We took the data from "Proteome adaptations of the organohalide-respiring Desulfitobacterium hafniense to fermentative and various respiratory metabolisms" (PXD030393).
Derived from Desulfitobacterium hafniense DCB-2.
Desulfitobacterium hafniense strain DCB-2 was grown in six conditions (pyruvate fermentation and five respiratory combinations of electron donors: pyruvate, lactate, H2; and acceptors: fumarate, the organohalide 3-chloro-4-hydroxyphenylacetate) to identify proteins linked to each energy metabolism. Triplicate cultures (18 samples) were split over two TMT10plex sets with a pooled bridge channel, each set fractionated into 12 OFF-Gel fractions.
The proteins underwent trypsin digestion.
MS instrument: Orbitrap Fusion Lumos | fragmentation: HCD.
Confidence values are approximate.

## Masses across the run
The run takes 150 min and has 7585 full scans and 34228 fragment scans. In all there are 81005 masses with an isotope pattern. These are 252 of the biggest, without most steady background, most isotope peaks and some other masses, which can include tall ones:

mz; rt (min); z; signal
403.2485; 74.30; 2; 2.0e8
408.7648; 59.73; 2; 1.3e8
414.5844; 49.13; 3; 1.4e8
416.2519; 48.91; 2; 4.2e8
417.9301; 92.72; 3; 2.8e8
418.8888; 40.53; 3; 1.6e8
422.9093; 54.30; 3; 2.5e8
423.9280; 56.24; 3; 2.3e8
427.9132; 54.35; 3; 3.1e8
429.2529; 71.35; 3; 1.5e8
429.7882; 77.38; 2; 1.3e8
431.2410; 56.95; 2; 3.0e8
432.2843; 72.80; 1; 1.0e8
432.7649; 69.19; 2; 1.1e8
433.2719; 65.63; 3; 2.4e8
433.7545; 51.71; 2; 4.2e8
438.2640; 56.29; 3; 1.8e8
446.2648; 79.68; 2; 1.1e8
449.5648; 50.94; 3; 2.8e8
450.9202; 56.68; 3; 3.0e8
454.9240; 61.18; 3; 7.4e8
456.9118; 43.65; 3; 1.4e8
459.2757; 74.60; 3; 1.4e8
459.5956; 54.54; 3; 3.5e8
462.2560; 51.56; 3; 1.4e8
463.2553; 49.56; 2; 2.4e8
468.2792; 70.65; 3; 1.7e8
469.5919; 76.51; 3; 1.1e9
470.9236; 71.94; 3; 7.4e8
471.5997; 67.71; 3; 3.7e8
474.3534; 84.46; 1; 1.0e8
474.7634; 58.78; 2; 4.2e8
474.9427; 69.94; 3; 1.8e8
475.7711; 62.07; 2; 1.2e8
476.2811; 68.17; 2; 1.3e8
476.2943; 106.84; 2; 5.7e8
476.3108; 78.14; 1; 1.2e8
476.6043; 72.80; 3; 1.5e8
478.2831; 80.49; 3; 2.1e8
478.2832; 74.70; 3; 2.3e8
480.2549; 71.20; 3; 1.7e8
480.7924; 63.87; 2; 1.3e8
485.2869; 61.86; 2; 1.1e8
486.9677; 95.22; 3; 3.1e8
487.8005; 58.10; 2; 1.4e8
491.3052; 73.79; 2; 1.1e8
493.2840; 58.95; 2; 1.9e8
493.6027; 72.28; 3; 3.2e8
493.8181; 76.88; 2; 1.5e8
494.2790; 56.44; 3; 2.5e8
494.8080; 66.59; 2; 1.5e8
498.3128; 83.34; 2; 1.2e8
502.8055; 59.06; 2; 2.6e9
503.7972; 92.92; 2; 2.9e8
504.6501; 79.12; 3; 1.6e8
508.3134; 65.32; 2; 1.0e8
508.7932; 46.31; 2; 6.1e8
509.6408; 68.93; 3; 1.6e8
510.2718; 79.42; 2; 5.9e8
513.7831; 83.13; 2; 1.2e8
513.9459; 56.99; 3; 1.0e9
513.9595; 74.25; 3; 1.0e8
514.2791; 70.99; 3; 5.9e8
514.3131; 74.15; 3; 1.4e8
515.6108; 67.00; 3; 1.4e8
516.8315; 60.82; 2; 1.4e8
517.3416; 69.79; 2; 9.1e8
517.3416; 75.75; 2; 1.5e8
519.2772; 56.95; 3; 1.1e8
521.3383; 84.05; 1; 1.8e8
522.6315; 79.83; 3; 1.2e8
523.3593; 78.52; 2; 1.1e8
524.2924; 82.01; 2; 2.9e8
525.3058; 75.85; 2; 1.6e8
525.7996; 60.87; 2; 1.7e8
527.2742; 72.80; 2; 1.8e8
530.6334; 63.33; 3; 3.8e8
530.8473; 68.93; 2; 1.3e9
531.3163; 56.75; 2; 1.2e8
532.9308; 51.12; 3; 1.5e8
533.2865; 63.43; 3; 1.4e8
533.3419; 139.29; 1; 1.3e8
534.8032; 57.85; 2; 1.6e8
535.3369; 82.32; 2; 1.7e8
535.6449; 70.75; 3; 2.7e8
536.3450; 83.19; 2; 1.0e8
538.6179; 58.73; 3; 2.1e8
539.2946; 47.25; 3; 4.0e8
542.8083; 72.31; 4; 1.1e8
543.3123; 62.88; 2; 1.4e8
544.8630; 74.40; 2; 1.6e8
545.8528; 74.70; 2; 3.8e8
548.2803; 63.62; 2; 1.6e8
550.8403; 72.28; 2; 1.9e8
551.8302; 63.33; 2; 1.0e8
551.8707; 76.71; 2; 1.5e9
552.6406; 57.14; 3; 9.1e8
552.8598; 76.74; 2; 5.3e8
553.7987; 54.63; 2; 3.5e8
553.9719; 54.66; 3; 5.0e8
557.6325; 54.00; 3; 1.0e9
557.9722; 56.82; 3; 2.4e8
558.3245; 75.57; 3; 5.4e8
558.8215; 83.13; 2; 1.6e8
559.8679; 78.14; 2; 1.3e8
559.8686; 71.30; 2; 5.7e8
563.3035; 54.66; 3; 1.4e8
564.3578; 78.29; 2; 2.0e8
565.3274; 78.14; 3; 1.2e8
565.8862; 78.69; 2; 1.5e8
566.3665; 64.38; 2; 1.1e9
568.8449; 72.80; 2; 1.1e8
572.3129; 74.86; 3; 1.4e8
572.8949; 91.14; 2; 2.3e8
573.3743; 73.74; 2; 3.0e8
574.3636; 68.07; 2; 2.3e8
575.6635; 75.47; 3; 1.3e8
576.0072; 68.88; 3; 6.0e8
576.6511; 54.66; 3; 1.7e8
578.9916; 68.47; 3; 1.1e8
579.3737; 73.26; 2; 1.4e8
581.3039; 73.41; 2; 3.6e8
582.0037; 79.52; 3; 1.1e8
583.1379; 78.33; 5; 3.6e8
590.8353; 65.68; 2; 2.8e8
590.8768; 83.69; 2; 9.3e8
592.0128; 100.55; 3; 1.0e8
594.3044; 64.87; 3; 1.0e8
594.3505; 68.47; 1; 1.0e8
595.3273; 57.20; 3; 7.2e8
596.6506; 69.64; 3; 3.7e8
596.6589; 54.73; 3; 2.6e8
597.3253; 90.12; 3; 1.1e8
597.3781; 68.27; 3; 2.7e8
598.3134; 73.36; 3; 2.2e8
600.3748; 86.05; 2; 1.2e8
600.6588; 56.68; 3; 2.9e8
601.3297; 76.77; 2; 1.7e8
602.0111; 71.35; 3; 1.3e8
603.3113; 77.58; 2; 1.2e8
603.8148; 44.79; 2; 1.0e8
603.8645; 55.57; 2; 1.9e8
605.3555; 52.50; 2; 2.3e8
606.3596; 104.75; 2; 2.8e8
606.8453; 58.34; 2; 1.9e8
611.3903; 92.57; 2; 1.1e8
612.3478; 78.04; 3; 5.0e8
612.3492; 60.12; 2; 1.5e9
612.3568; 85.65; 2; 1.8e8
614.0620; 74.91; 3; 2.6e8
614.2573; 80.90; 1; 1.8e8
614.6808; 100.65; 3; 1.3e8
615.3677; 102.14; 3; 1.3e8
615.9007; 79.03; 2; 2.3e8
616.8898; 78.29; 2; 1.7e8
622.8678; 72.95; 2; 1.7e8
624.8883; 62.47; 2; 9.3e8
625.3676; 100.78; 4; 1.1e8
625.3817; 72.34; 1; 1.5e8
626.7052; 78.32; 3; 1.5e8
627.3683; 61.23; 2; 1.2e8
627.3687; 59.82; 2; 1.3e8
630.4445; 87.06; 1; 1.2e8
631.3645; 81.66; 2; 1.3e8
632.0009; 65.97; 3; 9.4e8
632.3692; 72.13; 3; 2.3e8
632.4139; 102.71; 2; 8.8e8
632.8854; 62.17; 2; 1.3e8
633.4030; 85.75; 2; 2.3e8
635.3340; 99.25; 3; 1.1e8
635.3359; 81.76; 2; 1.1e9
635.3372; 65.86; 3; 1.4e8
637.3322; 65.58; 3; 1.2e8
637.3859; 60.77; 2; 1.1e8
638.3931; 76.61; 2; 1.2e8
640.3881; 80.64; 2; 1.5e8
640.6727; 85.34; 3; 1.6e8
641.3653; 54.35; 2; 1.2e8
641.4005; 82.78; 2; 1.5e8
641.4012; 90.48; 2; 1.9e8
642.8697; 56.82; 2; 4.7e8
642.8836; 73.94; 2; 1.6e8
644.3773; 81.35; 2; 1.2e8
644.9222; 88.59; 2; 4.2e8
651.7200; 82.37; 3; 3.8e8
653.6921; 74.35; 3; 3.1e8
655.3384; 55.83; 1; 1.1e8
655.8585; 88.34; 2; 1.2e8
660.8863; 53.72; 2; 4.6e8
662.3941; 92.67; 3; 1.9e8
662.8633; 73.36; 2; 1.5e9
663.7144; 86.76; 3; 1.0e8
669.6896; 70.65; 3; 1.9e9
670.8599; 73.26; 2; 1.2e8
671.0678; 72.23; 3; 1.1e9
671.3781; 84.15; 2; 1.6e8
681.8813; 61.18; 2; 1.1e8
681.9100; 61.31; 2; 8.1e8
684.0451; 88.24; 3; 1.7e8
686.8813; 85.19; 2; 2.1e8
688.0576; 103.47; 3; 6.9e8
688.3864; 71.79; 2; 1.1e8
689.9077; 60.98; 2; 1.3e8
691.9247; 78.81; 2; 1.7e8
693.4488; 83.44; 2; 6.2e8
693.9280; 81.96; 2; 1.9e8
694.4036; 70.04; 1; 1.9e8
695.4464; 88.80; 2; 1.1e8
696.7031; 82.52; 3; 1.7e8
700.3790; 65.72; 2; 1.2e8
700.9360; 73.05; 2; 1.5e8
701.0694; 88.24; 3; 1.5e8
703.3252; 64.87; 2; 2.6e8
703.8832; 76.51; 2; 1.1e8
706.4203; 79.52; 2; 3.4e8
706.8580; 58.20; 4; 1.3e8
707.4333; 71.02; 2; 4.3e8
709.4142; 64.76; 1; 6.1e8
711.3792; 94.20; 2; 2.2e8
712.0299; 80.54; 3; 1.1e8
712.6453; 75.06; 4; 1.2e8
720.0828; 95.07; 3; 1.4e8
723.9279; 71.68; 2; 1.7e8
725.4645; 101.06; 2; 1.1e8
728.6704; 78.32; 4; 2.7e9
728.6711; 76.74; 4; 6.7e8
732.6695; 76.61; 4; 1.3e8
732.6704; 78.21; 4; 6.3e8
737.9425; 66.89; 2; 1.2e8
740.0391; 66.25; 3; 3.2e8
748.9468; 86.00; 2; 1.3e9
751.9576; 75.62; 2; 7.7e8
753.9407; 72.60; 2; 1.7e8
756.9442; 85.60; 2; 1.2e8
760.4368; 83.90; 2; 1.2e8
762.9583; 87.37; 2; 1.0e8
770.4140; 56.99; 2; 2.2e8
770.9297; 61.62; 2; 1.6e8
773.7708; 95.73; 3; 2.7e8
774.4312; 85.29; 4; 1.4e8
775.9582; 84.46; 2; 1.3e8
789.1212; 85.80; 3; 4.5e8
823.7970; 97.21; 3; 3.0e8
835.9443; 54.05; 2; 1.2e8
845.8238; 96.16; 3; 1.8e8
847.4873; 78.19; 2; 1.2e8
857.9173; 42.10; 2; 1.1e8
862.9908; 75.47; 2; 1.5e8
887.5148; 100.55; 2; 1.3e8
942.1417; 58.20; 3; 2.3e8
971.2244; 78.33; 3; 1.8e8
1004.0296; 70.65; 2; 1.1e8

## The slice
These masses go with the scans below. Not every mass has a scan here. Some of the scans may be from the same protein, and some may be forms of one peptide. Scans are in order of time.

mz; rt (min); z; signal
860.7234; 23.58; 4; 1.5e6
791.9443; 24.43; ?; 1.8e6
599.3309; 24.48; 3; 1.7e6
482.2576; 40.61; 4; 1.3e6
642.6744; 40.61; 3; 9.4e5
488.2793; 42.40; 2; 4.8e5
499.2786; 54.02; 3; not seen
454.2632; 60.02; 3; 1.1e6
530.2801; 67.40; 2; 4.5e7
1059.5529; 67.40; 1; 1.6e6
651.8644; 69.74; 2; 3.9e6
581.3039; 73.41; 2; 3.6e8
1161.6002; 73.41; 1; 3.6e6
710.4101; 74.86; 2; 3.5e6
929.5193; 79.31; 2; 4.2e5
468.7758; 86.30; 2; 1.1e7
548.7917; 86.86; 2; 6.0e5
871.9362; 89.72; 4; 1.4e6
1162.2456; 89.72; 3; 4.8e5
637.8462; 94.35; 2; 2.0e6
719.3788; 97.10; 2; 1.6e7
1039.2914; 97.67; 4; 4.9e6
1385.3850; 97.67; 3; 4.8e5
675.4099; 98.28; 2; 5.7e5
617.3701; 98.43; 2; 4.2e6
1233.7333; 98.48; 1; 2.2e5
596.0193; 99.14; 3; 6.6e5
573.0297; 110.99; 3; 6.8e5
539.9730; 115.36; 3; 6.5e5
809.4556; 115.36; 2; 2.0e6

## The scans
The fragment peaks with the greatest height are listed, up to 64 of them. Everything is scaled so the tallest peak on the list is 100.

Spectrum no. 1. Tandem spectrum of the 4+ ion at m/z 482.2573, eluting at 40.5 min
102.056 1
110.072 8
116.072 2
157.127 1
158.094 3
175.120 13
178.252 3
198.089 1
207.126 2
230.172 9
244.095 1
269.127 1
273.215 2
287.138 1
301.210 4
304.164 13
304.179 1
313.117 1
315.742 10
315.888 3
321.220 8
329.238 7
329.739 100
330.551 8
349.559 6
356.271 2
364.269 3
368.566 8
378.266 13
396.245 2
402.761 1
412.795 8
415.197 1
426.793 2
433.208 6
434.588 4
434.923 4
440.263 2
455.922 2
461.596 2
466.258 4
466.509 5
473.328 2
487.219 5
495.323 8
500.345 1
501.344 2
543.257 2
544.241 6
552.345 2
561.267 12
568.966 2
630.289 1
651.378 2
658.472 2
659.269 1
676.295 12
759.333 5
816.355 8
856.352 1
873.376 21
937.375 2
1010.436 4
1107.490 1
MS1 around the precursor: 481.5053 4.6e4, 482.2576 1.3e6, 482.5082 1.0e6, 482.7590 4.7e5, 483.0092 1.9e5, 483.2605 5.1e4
Interpreted peaks: 102.056 = imm E, 110.072 = imm H, 158.094 = y1-NH3+, 175.120 = y1+, 230.172 = whole tag, 244.095 = int(DQ), 273.215 = a1+, 287.138 = y2-NH3+, 301.210 = b1+, 304.164 = y2+, 329.739 = b2++, 330.551 = b5+++, 349.559 = b6+++, 368.566 = b7+++, 378.266 = b3++, 415.197 = y3-H2O+, 426.793 = b4++, 433.208 = y3+, 455.922 = b9+++, 466.258 = p-CH4SO++++, 466.509 = p-CH4SO++++ M+1, 495.323 = b5++, 543.257 = y4-H2O+, 544.241 = y4-NH3+, 552.345 = b7++, 561.267 = y4+, 658.472 = b2+, 659.269 = y5-NH3+, 676.295 = y5+, 759.333 = y6-CH4SO+, 816.355 = y7-CH4SO+, 873.376 = y8-CH4SO+, 937.375 = y8+, 1010.436 = y9-CH4SO+, 1107.490 = y10-CH4SO+
Candidate: [+229.1629]-AK[+229.1629]PPHGGM[+15.9949]DQEER
How sure: 0.99
From: AAA ATPase (Dhaf_2031, B8FRF3)

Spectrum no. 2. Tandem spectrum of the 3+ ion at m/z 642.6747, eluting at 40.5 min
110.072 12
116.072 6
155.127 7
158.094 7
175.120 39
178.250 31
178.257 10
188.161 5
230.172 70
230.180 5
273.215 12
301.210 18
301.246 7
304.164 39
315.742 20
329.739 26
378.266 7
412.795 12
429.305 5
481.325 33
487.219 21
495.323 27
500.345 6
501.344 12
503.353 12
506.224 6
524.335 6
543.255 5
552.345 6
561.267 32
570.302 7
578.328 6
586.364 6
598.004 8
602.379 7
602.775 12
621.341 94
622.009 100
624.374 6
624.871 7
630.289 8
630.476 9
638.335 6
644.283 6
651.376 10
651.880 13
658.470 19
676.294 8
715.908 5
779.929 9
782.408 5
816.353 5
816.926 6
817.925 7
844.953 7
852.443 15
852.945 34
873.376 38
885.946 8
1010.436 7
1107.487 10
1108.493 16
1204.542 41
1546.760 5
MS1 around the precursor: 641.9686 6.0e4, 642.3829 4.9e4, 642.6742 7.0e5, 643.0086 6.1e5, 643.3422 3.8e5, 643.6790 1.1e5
The same neutral mass as scan 1, at another charge and at about the same time. Shared peaks include scan 1's b2++, b3++, b5++, b7++, y1+, y2+, y4+ and y5+.
Interpreted peaks: 110.072 = imm H, 158.094 = y1-NH3+, 175.120 = y1+, 230.172 = whole tag, 273.215 = a1+, 301.210 = b1+, 304.164 = y2+, 329.739 = b2++, 378.266 = b3++, 495.323 = b5++, 543.255 = y4-H2O+, 552.345 = b7++, 561.267 = y4+, 621.341 = p-CH4SO+++, 630.476 = a2+, 658.470 = b2+, 676.294 = y5+, 816.353 = y7-CH4SO+, 873.376 = y8-CH4SO+, 1010.436 = y9-CH4SO+, 1107.487 = y10-CH4SO+, 1204.542 = y11-CH4SO+
Candidate: [+229.1629]-AK[+229.1629]PPHGGM[+15.9949]DQEER
How sure: 0.99
From: AAA ATPase (Dhaf_2031, B8FRF3)

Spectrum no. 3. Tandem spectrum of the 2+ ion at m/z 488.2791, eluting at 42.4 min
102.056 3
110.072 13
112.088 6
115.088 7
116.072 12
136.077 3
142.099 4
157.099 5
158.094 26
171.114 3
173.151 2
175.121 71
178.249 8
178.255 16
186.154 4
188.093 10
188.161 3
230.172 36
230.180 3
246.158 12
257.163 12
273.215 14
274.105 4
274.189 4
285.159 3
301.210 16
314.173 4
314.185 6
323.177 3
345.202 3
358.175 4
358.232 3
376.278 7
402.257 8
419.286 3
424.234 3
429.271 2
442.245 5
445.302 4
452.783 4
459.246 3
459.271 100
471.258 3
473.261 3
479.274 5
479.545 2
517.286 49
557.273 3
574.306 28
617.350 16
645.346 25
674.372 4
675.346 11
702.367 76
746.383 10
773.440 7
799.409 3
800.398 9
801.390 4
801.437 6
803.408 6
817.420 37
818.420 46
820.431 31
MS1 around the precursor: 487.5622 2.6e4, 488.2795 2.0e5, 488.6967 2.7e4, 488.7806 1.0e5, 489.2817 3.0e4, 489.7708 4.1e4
Interpreted peaks: 112.088 = imm R-NH3, 157.099 = int(GV), 158.094 = y1-NH3+, 175.121 = y1+, 230.172 = whole tag, 257.163 = y2-NH3+, 273.215 = a1+, 274.105 = int(TDG), 274.189 = y2+, 285.159 = int(GAGV), 301.210 = b1+, 314.185 = y3-NH3+, 402.257 = b2+, 442.245 = y5-NH3+, 459.271 = y5+, 479.274 = p-H2O++, 517.286 = b3+, 557.273 = y6-NH3+, 574.306 = b4+, 617.350 = a5+, 645.346 = b5+, 674.372 = a6+, 675.346 = y7+, 702.367 = b6+, 773.440 = a7+, 801.437 = b7+
Candidate: [+229.1629]-ATDGAGVR
How sure: 0.99
From: Pirin domain protein (Dhaf_4026, B8FT20)

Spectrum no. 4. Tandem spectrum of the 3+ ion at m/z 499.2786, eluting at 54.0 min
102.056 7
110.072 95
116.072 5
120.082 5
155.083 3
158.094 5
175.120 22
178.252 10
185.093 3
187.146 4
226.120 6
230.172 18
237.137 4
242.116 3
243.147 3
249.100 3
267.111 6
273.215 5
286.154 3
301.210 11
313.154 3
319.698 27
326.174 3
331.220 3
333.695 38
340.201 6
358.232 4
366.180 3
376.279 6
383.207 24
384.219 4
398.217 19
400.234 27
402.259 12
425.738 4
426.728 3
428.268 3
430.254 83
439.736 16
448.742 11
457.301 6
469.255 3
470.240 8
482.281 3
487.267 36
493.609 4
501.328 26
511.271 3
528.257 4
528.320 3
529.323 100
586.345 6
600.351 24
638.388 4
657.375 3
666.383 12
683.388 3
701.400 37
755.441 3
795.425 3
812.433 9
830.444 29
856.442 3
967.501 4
Interpreted peaks: 102.056 = imm E, 110.072 = imm H, 155.083 = int(PG), 158.094 = y1-NH3+, 175.120 = y1+, 185.093 = int(SP), 226.120 = int(PGA), 230.172 = whole tag, 237.137 = int(VH), 242.116 = int(SPG), 249.100 = int(HE-H2O), 267.111 = int(HE), 273.215 = a1+, 286.154 = y3-NH3+, 301.210 = b1+, 313.154 = int(SPGA), 333.695 = b4++, 366.180 = int(EVH), 383.207 = y4-NH3+, 398.217 = b5++, 400.234 = y4+, 402.259 = a2+, 430.254 = b2+, 439.736 = b6-H2O++, 448.742 = b6++, 469.255 = y5-H2O+, 470.240 = y5-NH3+, 487.267 = y5+, 501.328 = a3+, 529.323 = b3+, 600.351 = y6+, 638.388 = a4+, 666.383 = b4+, 683.388 = y7-H2O+, 701.400 = y7+, 795.425 = b5+, 812.433 = y8-H2O+, 830.444 = y8+, 967.501 = y9+
Candidate: [+229.1629]-AEVHETISPGAR
How sure: 0.99
From: Sporulation protein YqfD (Dhaf_4281, B8FUL6)

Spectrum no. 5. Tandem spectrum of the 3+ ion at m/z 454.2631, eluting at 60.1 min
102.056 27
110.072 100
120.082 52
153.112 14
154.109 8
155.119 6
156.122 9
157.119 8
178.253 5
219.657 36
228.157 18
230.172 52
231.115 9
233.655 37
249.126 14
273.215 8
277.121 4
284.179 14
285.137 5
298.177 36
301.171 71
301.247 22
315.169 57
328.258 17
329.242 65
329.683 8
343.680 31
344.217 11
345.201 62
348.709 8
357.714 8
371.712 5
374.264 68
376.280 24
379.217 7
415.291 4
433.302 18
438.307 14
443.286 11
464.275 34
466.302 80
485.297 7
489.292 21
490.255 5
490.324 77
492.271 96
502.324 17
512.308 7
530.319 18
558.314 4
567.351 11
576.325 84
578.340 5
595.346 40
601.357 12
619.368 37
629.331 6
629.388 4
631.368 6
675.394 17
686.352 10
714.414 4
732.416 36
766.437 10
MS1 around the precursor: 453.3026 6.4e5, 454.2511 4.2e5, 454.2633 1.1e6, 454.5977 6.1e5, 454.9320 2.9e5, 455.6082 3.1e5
Interpreted peaks: 102.056 = imm E, 110.072 = imm H, 120.082 = imm F, 230.172 = whole tag, 233.655 = b2++, 298.177 = b3++, 301.247 = a1+, 329.242 = b1+, 371.712 = b4++, 376.280 = y1+, 415.291 = y2-H2O+, 433.302 = y2+, 438.307 = a2+, 466.302 = b2+, 490.324 = y3+, 567.351 = a3+, 595.346 = b3+, 601.357 = y4-H2O+, 619.368 = y4+, 766.437 = y5+
Candidate: [+229.1629]-VHEFEGGK[+229.1629]
How sure: 0.99
From: Dimethylsulfoxide reductase, chain B (Dhaf_4695, B8FXU0)

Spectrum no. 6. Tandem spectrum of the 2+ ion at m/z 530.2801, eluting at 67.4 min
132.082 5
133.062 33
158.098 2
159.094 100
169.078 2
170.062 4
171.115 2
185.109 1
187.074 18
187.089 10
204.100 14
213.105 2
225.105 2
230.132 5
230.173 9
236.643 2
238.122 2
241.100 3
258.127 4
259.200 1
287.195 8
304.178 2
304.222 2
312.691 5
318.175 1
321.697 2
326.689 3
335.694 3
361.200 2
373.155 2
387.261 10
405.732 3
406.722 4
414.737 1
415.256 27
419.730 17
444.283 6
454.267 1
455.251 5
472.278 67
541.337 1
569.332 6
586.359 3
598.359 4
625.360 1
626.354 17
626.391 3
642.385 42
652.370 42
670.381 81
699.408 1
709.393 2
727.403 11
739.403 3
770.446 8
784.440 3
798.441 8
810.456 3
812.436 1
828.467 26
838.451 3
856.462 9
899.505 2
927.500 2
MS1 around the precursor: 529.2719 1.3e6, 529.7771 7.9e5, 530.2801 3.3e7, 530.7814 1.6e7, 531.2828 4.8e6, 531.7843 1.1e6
Interpreted peaks: 133.062 = y1+, 159.094 = imm W, 187.074 = y2-NH3+, 204.100 = y2+, 230.132 = int(WA-CO), 230.173 = whole tag, 258.127 = int(WA), 259.200 = a1+, 287.195 = b1+, 373.155 = y3-NH3+, 387.261 = a2+, 415.256 = b2+, 444.283 = a3+, 454.267 = b3-H2O+, 455.251 = b3-NH3+, 472.278 = b3+, 541.337 = a4+, 569.332 = b4+, 642.385 = a5+, 652.370 = b5-H2O+, 670.381 = b5+, 828.467 = a6+, 838.451 = b6-H2O+, 856.462 = b6+, 899.505 = a7+, 927.500 = b7+
Candidate: [+229.1629]-GQGPTWAN
How sure: 0.99
From: Pyruvate:ferredoxin oxidoreductase (Dhaf_0054, B8FY18)

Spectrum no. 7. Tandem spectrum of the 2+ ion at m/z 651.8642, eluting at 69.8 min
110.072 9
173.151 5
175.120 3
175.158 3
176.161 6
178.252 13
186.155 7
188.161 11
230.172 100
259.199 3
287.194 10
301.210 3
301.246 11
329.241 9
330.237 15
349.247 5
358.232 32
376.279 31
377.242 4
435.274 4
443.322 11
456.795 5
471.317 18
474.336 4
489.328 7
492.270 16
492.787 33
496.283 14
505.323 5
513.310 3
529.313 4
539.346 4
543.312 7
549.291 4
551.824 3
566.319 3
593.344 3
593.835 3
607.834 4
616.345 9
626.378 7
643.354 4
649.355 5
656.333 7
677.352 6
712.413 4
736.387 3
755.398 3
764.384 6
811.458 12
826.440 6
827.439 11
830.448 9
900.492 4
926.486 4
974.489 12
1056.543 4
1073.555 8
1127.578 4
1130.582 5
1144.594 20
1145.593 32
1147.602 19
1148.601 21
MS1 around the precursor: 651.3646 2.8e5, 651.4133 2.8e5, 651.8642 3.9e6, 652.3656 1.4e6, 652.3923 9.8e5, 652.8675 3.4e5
Interpreted peaks: 230.172 = whole tag, 349.247 = a1+, 376.279 = y1+, 377.242 = b1+, 492.270 = b2+, 539.346 = y2+, 549.291 = b3+, 626.378 = y3+, 643.354 = p-NH3++, 649.355 = a4+, 677.352 = b4+, 736.387 = a5+, 764.384 = b5+, 811.458 = y5+, 926.486 = y6+
Candidate: [+229.1629]-FDGQSYK[+229.1629]
How sure: 0.99
From: DNA topoisomerase (ATP-hydrolyzing) (Dhaf_2676, B8FW90)

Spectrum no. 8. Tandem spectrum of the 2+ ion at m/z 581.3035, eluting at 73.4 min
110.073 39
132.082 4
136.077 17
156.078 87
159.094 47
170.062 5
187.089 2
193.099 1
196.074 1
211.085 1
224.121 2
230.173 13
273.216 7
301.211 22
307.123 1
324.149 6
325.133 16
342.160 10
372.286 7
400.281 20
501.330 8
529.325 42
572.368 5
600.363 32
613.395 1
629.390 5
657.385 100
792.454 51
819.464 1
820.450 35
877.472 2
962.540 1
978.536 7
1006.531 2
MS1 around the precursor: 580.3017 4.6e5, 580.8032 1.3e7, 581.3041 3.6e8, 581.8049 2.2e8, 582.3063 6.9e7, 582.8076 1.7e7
Interpreted peaks: 110.073 = imm H, 136.077 = imm Y, 156.078 = y1+, 159.094 = imm W, 230.173 = whole tag, 273.216 = a1+, 301.211 = b1+, 324.149 = y2-H2O+, 342.160 = y2+, 372.286 = a2+, 400.281 = b2+, 501.330 = a3+, 529.325 = b3+, 572.368 = a4+, 600.363 = b4+, 629.390 = a5+, 657.385 = b5+, 792.454 = a6+, 820.450 = b6+, 978.536 = a7+, 1006.531 = b7+
Candidate: [+229.1629]-AVEAGYWH
How sure: 0.99
From: Pyruvate:ferredoxin oxidoreductase (Dhaf_0054, B8FY18)

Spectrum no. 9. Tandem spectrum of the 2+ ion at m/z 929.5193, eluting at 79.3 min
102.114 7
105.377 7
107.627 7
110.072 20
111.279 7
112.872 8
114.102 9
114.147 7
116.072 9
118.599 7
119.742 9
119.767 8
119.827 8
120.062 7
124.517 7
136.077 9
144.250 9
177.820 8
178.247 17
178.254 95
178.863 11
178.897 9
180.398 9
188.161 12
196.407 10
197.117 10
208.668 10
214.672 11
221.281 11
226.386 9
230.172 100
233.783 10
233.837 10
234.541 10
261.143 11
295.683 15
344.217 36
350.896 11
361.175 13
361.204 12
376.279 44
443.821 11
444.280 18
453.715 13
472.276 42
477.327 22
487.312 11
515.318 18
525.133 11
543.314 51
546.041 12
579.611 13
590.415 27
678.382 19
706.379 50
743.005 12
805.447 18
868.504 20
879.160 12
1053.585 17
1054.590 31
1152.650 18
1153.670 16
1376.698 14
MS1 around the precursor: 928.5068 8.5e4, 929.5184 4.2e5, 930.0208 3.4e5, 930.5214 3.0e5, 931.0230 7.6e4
Interpreted peaks: 136.077 = imm Y, 230.172 = whole tag, 344.217 = b1+, 376.279 = y1+, 444.280 = a2+, 472.276 = b2+, 477.327 = y2+, 515.318 = a3+, 543.314 = b3+, 590.415 = y3+, 678.382 = a4+, 706.379 = b4+, 805.447 = b5+, 868.504 = y5+, 1053.585 = y7+, 1152.650 = y8+
Candidate: [+229.1629]-NQAYVGQYDLTK[+229.1629]
How sure: 0.99
From: Pyruvate:ferredoxin oxidoreductase (Dhaf_0054, B8FY18)

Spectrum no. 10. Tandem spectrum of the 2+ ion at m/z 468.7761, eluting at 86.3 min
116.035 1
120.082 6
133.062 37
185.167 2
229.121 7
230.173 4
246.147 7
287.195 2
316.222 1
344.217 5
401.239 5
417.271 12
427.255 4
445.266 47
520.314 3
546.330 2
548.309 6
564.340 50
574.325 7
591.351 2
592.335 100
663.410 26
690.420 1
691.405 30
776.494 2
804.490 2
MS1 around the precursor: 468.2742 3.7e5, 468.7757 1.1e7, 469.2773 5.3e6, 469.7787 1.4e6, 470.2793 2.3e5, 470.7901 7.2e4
Interpreted peaks: 116.035 = y1-NH3+, 120.082 = imm F, 133.062 = y1+, 229.121 = y2-NH3+, 230.173 = whole tag, 246.147 = y2+, 287.195 = b1+, 316.222 = a2+, 344.217 = b2+, 417.271 = a3+, 427.255 = b3-H2O+, 445.266 = b3+, 564.340 = a4+, 574.325 = b4-H2O+, 592.335 = b4+, 663.410 = a5+, 691.405 = b5+, 776.494 = a6+, 804.490 = b6+
Candidate: [+229.1629]-GGTFVLN
How sure: 0.99
From: Pyruvate:ferredoxin oxidoreductase (Dhaf_0054, B8FY18)

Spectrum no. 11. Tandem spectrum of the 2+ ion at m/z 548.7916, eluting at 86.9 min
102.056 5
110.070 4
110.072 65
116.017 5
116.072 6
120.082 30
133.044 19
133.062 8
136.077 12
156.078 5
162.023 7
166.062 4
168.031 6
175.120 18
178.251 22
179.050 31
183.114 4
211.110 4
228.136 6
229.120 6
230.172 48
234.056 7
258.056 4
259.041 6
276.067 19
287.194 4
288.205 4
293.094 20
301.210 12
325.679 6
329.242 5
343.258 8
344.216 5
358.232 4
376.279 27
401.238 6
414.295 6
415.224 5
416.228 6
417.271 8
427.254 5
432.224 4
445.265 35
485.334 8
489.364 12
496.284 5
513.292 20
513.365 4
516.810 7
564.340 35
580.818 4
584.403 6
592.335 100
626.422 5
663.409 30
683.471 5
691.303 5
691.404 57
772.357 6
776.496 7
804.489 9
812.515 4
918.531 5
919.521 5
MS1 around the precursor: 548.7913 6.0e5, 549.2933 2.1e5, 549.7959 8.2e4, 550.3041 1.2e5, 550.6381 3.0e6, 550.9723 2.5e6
Relative to scan 10, the neutral mass is about 160.03 Da heavier. Shared peaks include scan 10's b1+, b2+, b3+, b4+, b5+ and b6+. Moved by the same mass: that scan's y1+ to 293.094 (y2+ here).
Interpreted peaks: 120.082 = imm F, 133.044 = imm C(cam), 179.050 = y1+, 230.172 = whole tag, 276.067 = y2-NH3+, 287.194 = b1+, 293.094 = y2+, 344.216 = b2+, 417.271 = a3+, 427.254 = b3-H2O+, 445.265 = b3+, 564.340 = a4+, 592.335 = b4+, 663.409 = a5+, 691.404 = b5+, 776.496 = a6+, 804.489 = b6+, 918.531 = b7+
Candidate: [+229.1629]-GGTFVLNC[+57.0215]
How sure: 0.99
From: Pyruvate:ferredoxin oxidoreductase (Dhaf_0054, B8FY18)

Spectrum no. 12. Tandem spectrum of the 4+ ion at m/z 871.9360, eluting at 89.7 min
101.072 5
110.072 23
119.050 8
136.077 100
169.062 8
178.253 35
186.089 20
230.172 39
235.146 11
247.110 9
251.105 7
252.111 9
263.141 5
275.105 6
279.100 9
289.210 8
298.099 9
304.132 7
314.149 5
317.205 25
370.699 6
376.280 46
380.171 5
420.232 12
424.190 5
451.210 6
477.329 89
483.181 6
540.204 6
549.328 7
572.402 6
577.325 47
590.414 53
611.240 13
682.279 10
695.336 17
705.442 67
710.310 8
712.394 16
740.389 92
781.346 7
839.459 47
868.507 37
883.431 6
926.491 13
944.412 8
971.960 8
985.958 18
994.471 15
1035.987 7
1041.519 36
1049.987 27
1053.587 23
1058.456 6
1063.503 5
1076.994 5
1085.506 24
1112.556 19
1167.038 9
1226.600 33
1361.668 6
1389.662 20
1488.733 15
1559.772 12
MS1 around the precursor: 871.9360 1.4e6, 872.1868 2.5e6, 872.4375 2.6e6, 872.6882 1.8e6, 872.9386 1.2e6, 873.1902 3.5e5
Relative to scan 9, this peptide measures about 1626.69 Da heavier. The peaks in common include that scan's y1+, y2+, y3+, y5+ and y7+.
Interpreted peaks: 101.072 = imm Q, 110.072 = imm H, 136.077 = imm Y, 186.089 = int(AN), 230.172 = whole tag, 235.146 = int(YV-CO), 251.105 = int(YD-CO), 252.111 = int(HN), 263.141 = int(YV), 279.100 = int(YD), 289.210 = a1+, 298.099 = int(C[+57.0215]H), 314.149 = int(NQA), 317.205 = b1+, 376.280 = y1+, 380.171 = int(HNQ), 424.190 = int(PYY), 451.210 = int(HNQA), 477.329 = y2+, 483.181 = int(AC[+57.0215]HN), 540.204 = int(C[+57.0215]HNQ), 549.328 = a3+, 572.402 = y3-H2O+, 577.325 = b3+, 590.414 = y3+, 705.442 = y4+, 712.394 = a4+, 740.389 = b4+, 839.459 = b5+, 868.507 = y5+, 926.491 = b6+, 985.958 = b15++, 1041.519 = b7+, 1049.987 = b16++, 1053.587 = y7+, 1076.994 = b17-NH3++, 1085.506 = b17++, 1112.556 = b8+, 1167.038 = b18++, 1226.600 = b9+, 1361.668 = a10+, 1389.662 = b10+, 1488.733 = b11+, 1559.772 = b12+
Candidate: [+229.1629]-SPYYVSDANYVAC[+57.0215]HNQAYVGQYDLTK[+229.1629]
How sure: 0.99
From: Pyruvate:ferredoxin oxidoreductase (Dhaf_0054, B8FY18)

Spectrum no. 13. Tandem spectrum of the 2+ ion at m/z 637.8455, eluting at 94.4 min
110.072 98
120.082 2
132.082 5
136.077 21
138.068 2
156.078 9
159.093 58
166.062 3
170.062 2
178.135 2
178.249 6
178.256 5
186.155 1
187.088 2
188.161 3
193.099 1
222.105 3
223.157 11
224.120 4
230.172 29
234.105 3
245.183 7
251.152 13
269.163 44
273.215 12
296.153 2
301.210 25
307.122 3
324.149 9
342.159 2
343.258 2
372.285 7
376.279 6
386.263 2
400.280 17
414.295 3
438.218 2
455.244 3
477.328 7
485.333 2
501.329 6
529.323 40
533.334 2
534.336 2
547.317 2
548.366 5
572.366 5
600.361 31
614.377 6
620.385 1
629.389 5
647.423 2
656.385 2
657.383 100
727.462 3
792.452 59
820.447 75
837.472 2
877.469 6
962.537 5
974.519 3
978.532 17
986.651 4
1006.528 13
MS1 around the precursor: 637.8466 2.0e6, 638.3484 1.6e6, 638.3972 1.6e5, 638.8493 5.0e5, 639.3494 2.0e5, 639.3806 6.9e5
Against scan 8, the neutral mass is about 113.08 Da heavier. Recurring here: scan 8's b1+, b2+, b3+, b4+, b5+, b6+ and b7+. Shifted by that mass: scan 8's y1+ to 269.163 (y2+ here), y2+ to 455.244 (y3+ here).
Interpreted peaks: 110.072 = imm H, 136.077 = imm Y, 159.093 = imm W, 230.172 = whole tag, 251.152 = y2-H2O+, 269.163 = y2+, 273.215 = a1+, 296.153 = int(WH-CO), 301.210 = b1+, 324.149 = int(WH), 372.285 = a2+, 400.280 = b2+, 455.244 = y3+, 501.329 = a3+, 529.323 = b3+, 572.366 = a4+, 600.361 = b4+, 629.389 = a5+, 657.383 = b5+, 792.452 = a6+, 820.447 = b6+, 978.532 = a7+, 1006.528 = b7+
Candidate: [+229.1629]-AVEAGYWHL
How sure: 0.99
From: Pyruvate:ferredoxin oxidoreductase (Dhaf_0054, B8FY18)

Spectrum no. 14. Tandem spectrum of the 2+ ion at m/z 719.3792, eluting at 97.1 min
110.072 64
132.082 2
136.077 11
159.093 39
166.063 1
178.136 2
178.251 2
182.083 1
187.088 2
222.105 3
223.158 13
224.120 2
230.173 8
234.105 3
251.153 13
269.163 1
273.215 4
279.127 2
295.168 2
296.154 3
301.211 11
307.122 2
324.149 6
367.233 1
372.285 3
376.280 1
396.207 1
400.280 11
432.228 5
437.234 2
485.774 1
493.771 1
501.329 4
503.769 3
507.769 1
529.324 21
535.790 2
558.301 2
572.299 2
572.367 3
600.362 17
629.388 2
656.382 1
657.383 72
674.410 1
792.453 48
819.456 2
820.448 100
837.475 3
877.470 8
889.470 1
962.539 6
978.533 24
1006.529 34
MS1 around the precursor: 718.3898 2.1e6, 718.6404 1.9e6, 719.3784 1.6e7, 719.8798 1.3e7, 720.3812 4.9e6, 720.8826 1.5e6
Against scan 13, this peptide measures about 163.07 Da heavier. Shared peaks include scan 13's b1+, b2+, b3+, b4+, b5+, b6+ and b7+. Shifted by that mass: scan 13's y2+ to 432.228 (y3+ here).
Interpreted peaks: 110.072 = imm H, 136.077 = imm Y, 159.093 = imm W, 182.083 = y1+, 223.158 = int(HL-CO), 230.173 = whole tag, 251.153 = int(HL), 273.215 = a1+, 295.168 = y2+, 296.154 = int(WH-CO), 301.211 = b1+, 324.149 = int(WH), 372.285 = a2+, 400.280 = b2+, 432.228 = y3+, 437.234 = int(WHL), 501.329 = a3+, 529.324 = b3+, 572.299 = b8++, 572.367 = a4+, 600.362 = b4+, 629.388 = a5+, 657.383 = b5+, 792.453 = a6+, 820.448 = b6+, 978.533 = a7+, 1006.529 = b7+
Candidate: [+229.1629]-AVEAGYWHLY
How sure: 0.99
From: Pyruvate:ferredoxin oxidoreductase (Dhaf_0054, B8FY18)

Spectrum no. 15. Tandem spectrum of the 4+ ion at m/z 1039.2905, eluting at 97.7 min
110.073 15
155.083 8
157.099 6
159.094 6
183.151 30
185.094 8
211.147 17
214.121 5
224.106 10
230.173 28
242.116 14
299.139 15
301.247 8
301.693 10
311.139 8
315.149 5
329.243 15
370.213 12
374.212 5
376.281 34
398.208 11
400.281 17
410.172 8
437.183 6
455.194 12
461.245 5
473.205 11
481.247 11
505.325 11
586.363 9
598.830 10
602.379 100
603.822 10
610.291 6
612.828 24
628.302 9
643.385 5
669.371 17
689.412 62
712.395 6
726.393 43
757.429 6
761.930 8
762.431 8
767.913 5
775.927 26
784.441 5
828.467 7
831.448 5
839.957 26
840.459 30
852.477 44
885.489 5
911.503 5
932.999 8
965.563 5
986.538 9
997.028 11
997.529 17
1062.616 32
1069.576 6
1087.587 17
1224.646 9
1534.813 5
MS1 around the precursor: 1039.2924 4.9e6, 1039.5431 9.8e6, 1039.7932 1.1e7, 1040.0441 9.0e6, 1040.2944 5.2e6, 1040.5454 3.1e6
Interpreted peaks: 370.213 = y4++, 376.281 = y1+, 505.325 = y2+, 726.393 = y12++, 831.448 = b5+, 840.459 = y5+
Candidate: [+229.1629]-IQNVM[+15.9949]NAQEGDSLPVSAFVGREDGTVPVGTTAYEK[+229.1629]
How sure: 0.60
From: Pyruvate:ferredoxin oxidoreductase (Dhaf_0054, B8FY18), if the peptide is right

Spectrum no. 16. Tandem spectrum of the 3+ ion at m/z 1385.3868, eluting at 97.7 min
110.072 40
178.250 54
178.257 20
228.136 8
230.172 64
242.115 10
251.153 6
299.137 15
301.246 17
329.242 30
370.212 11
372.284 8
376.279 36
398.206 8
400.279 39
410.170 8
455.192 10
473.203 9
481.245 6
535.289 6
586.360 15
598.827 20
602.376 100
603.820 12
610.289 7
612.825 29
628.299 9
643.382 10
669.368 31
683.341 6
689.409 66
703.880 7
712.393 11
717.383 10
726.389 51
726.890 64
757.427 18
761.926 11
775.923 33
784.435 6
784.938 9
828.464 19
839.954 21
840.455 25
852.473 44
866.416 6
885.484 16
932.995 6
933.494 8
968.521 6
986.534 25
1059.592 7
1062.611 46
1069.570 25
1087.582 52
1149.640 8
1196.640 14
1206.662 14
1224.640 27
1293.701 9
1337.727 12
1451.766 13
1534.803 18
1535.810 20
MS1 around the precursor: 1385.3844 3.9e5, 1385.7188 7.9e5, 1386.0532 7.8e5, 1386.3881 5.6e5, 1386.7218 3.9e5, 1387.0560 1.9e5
Interpreted peaks: 370.212 = y4++, 376.279 = y1+, 717.383 = y12-H2O++, 726.389 = y12++, 726.890 = y12++ M+1, 840.455 = y5+, 1293.701 = y10+, 1451.766 = y12+
Candidate: [+229.1629]-IQNVM[+15.9949]NAQEGDSLPVSAFVGREDGTVPVGTTAYEK[+229.1629]
How sure: 0.60
From: Pyruvate:ferredoxin oxidoreductase (Dhaf_0054, B8FY18), if the peptide is right

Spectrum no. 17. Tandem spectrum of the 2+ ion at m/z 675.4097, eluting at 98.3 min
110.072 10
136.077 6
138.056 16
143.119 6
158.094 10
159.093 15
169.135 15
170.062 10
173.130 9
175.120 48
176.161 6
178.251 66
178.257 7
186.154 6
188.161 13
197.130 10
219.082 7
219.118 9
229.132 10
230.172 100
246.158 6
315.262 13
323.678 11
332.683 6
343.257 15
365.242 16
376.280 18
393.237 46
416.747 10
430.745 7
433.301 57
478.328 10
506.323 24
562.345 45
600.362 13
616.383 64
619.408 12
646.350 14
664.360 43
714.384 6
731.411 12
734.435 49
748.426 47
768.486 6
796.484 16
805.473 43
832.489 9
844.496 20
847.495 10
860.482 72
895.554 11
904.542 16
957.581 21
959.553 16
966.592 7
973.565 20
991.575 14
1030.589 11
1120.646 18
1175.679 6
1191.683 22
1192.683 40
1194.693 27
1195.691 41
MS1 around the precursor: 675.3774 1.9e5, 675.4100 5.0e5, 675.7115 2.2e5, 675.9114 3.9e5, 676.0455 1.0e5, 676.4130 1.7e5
Interpreted peaks: 136.077 = imm Y, 158.094 = y1-NH3+, 175.120 = y1+, 229.132 = y2-NH3+, 230.172 = whole tag, 246.158 = y2+, 365.242 = a1+, 393.237 = b1+, 478.328 = a2+, 506.323 = b2+, 616.383 = y6+, 619.408 = b3+, 714.384 = y7-NH3+, 731.411 = y7+, 734.435 = b4+, 805.473 = b5+, 844.496 = y8+, 904.542 = b6+, 957.581 = y9+, 973.565 = b7-H2O+, 991.575 = b7+
Candidate: [+229.1629]-YIIDAVSIAR
How sure: 0.99
From: Pyruvate:ferredoxin oxidoreductase (Dhaf_0054, B8FY18)

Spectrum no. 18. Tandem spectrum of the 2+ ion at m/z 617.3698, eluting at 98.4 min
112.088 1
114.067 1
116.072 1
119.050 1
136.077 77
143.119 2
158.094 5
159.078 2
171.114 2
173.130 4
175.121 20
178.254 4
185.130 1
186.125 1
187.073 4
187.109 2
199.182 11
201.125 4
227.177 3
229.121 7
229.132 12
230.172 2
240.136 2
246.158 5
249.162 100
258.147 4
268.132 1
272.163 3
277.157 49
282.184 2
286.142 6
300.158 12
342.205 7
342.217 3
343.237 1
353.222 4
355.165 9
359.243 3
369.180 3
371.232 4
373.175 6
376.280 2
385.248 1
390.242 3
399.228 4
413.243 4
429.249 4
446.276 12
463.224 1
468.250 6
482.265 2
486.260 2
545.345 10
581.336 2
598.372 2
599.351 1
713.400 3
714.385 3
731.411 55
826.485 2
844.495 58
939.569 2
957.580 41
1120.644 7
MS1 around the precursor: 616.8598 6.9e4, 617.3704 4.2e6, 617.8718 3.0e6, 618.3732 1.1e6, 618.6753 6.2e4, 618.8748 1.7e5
Against scan 17, the neutral mass is about 116.08 Da lighter. Shared peaks include scan 17's y1+, y2+, y7+, y8+ and y9+. Shifted by that mass: scan 17's b1+ to 277.157 (b2+ here), b2+ to 390.242 (b3+ here).
Interpreted peaks: 112.088 = imm R-NH3, 136.077 = imm Y, 143.119 = int(AV-CO), 158.094 = y1-NH3+, 159.078 = int(DA-CO), 171.114 = int(AV), 173.130 = int(SI-CO), 175.121 = y1+, 185.130 = int(IA), 187.073 = int(DA), 187.109 = int(VS), 199.182 = int(II-CO), 201.125 = int(SI), 227.177 = int(II), 229.121 = int(ID), 229.132 = y2-NH3+, 240.136 = int(AVS-H2O), 246.158 = y2+, 249.162 = a2+, 258.147 = int(AVS), 272.163 = int(SIA), 277.157 = b2+, 286.142 = int(DAV), 300.158 = int(IDA), 342.205 = int(IID), 342.217 = y3-NH3+, 359.243 = y3+, 371.232 = int(AVSI), 373.175 = int(DAVS), 390.242 = b3+, 399.228 = int(IDAV), 413.243 = int(IIDA), 429.249 = y4-NH3+, 446.276 = y4+, 545.345 = y5+, 598.372 = y6-H2O+, 599.351 = y6-NH3+, 713.400 = y7-H2O+, 714.385 = y7-NH3+, 731.411 = y7+, 826.485 = y8-H2O+, 844.495 = y8+, 939.569 = y9-H2O+, 957.580 = y9+, 1120.644 = y10+
Candidate: LYIIDAVSIAR
How sure: 0.99
From: Pyruvate:ferredoxin oxidoreductase (Dhaf_0054, B8FY18)

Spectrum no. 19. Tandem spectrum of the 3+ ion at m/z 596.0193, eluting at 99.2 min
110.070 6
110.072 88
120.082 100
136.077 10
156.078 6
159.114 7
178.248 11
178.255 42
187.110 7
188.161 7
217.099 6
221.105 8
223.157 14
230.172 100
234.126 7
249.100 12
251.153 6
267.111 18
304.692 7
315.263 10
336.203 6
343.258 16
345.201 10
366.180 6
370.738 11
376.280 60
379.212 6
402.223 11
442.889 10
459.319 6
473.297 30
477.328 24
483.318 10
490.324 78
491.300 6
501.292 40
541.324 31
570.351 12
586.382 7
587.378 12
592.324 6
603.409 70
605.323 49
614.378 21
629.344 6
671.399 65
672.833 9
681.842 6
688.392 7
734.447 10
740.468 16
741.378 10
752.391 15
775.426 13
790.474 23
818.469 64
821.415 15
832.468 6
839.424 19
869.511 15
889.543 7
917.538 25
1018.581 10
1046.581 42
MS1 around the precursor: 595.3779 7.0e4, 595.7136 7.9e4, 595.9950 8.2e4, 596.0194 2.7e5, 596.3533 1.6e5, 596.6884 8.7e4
Interpreted peaks: 110.072 = imm H, 120.082 = imm F, 223.157 = int(HL-CO), 230.172 = whole tag, 249.100 = int(EH-H2O), 251.153 = int(HL), 267.111 = int(EH), 345.201 = b1+, 366.180 = int(VEH), 370.738 = y4++, 376.280 = y1+, 402.223 = b2+, 473.297 = a3+, 490.324 = y2+, 501.292 = b3+, 586.382 = y3-NH3+, 592.324 = b9++, 603.409 = y3+, 614.378 = b4+, 671.399 = b5+, 740.468 = y4+, 790.474 = a6+, 818.469 = b6+, 869.511 = y5+, 889.543 = a7+, 917.538 = b7+, 1018.581 = a8+, 1046.581 = b8+
Candidate: [+229.1629]-N[+0.9840]GVIGFVEHLNK[+229.1629]
How sure: 0.99
From: DNA topoisomerase (ATP-hydrolyzing) (Dhaf_2676, B8FW90)

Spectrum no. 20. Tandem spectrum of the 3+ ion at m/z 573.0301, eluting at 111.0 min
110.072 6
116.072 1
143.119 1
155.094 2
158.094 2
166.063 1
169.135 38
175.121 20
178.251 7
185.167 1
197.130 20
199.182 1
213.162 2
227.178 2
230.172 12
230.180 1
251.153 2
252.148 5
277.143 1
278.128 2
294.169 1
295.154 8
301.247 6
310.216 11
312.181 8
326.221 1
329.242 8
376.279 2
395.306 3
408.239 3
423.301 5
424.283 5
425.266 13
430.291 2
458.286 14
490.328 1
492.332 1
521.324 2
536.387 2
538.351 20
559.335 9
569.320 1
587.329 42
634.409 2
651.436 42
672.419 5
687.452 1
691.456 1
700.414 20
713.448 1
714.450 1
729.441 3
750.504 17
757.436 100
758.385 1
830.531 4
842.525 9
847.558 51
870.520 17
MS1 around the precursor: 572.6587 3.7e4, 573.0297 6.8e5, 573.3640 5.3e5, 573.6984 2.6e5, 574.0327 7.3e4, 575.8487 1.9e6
Interpreted peaks: 376.279 = y1+, 424.283 = y6++, 430.291 = y2-NH3+, 559.335 = a4+, 569.320 = b4-H2O+, 587.329 = b4+, 672.419 = a5+, 700.414 = b5+, 729.441 = a6+, 757.436 = b6+, 830.531 = y6-NH3+, 842.525 = a7+, 847.558 = y6+, 870.520 = b7+
Candidate: [+229.1629]-NATALGISSILAK[+229.1629]
How sure: 0.65
From: Polysaccharide biosynthesis protein (Dhaf_4497, B8FWK0), if the peptide is right

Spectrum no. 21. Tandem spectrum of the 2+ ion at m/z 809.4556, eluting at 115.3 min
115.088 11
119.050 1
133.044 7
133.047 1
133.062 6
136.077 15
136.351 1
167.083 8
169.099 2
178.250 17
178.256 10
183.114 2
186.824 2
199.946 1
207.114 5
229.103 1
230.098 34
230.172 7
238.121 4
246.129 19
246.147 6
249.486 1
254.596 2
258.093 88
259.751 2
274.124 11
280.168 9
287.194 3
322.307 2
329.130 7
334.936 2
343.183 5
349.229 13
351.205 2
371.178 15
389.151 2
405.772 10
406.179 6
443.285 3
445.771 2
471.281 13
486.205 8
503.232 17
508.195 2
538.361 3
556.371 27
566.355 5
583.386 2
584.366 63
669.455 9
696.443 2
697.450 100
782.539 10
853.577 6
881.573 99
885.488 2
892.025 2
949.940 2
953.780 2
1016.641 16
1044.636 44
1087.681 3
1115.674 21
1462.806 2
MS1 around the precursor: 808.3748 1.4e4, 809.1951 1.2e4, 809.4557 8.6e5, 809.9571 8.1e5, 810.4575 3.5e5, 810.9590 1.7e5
Interpreted peaks: 133.044 = imm C(cam), 133.062 = y1+, 136.077 = imm Y, 169.099 = int(AP), 230.098 = int(PC[+57.0215]-CO), 230.172 = whole tag, 246.129 = int(C[+57.0215]I-CO), 246.147 = y2+, 258.093 = int(PC[+57.0215]), 274.124 = int(C[+57.0215]I), 287.194 = b1+, 329.130 = int(APC[+57.0215]), 371.178 = int(PC[+57.0215]I), 389.151 = y3-NH3+, 406.179 = y3+, 443.285 = a3+, 471.281 = b3+, 486.205 = y4-NH3+, 503.232 = y4+, 556.371 = a4+, 566.355 = b4-H2O+, 584.366 = b4+, 669.455 = a5+, 697.450 = b5+, 853.577 = a7+, 881.573 = b7+, 1016.641 = a8+, 1044.636 = b8+, 1087.681 = a9+, 1115.674 = b9+
Candidate: [+229.1629]-GPSIIIAYAPC[+57.0215]IN
How sure: 0.99
From: Pyruvate:ferredoxin oxidoreductase (Dhaf_0054, B8FY18)

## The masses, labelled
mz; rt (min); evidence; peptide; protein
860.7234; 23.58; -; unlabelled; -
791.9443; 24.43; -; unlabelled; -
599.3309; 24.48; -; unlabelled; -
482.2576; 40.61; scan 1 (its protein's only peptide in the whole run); [+229.1629]-AK[+229.1629]PPHGGM[+15.9949]DQEER; AAA ATPase (B8FRF3) (rests on one peptide)
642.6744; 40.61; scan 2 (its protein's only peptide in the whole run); [+229.1629]-AK[+229.1629]PPHGGM[+15.9949]DQEER; AAA ATPase (B8FRF3) (rests on one peptide)
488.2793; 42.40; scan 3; [+229.1629]-ATDGAGVR; Pirin domain protein (B8FT20)
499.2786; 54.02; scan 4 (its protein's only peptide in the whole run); [+229.1629]-AEVHETISPGAR; Sporulation protein YqfD (B8FUL6) (rests on one peptide)
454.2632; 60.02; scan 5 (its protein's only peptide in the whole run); [+229.1629]-VHEFEGGK[+229.1629]; Dimethylsulfoxide reductase, chain B (B8FXU0) (rests on one peptide)
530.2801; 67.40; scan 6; [+229.1629]-GQGPTWAN; Pyruvate:ferredoxin oxidoreductase (B8FY18)
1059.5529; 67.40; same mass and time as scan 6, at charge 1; [+229.1629]-GQGPTWAN; Pyruvate:ferredoxin oxidoreductase (B8FY18)
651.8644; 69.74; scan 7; [+229.1629]-FDGQSYK[+229.1629]; DNA topoisomerase (ATP-hydrolyzing) (B8FW90)
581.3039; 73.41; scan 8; [+229.1629]-AVEAGYWH; Pyruvate:ferredoxin oxidoreductase (B8FY18)
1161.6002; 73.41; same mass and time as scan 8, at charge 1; [+229.1629]-AVEAGYWH; Pyruvate:ferredoxin oxidoreductase (B8FY18)
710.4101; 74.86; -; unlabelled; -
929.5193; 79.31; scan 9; [+229.1629]-NQAYVGQYDLTK[+229.1629]; Pyruvate:ferredoxin oxidoreductase (B8FY18)
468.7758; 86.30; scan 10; [+229.1629]-GGTFVLN; Pyruvate:ferredoxin oxidoreductase (B8FY18)
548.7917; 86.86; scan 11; [+229.1629]-GGTFVLNC[+57.0215]; Pyruvate:ferredoxin oxidoreductase (B8FY18)
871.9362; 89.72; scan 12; [+229.1629]-SPYYVSDANYVAC[+57.0215]HNQAYVGQYDLTK[+229.1629]; Pyruvate:ferredoxin oxidoreductase (B8FY18)
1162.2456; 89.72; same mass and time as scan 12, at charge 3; [+229.1629]-SPYYVSDANYVAC[+57.0215]HNQAYVGQYDLTK[+229.1629]; Pyruvate:ferredoxin oxidoreductase (B8FY18)
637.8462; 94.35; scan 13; [+229.1629]-AVEAGYWHL; Pyruvate:ferredoxin oxidoreductase (B8FY18)
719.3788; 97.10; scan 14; [+229.1629]-AVEAGYWHLY; Pyruvate:ferredoxin oxidoreductase (B8FY18)
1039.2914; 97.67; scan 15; [+229.1629]-IQNVM[+15.9949]NAQEGDSLPVSAFVGREDGTVPVGTTAYEK[+229.1629] (uncertain); Pyruvate:ferredoxin oxidoreductase (B8FY18), if the peptide is right
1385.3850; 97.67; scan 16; [+229.1629]-IQNVM[+15.9949]NAQEGDSLPVSAFVGREDGTVPVGTTAYEK[+229.1629] (uncertain); Pyruvate:ferredoxin oxidoreductase (B8FY18), if the peptide is right
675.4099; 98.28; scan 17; [+229.1629]-YIIDAVSIAR; Pyruvate:ferredoxin oxidoreductase (B8FY18)
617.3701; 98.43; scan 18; LYIIDAVSIAR; Pyruvate:ferredoxin oxidoreductase (B8FY18)
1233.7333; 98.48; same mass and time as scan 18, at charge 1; LYIIDAVSIAR; Pyruvate:ferredoxin oxidoreductase (B8FY18)
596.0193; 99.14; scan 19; [+229.1629]-N[+0.9840]GVIGFVEHLNK[+229.1629]; DNA topoisomerase (ATP-hydrolyzing) (B8FW90)
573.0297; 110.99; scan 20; [+229.1629]-NATALGISSILAK[+229.1629] (uncertain); Polysaccharide biosynthesis protein (B8FWK0), if the peptide is right
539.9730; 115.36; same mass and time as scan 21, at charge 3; [+229.1629]-GPSIIIAYAPC[+57.0215]IN; Pyruvate:ferredoxin oxidoreductase (B8FY18)
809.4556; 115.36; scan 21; [+229.1629]-GPSIIIAYAPC[+57.0215]IN; Pyruvate:ferredoxin oxidoreductase (B8FY18)

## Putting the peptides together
- Scans 6, 8, 9, 10, 11, 12, 13, 14, 17, 18 and 21: 11 peptides of Pyruvate:ferredoxin oxidoreductase (Dhaf_0054, B8FY18). These scans cover residues 475-500, 505-512, 538-548, 861-868, 1065-1077 and 1094-1103 of its 1176 residues. Scans 15 and 16 may belong here too.
- Scans 7 and 19: 2 peptides of DNA topoisomerase (ATP-hydrolyzing) (Dhaf_2676, B8FW90). These scans cover residues 105-111 and 224-235 of its 638 residues.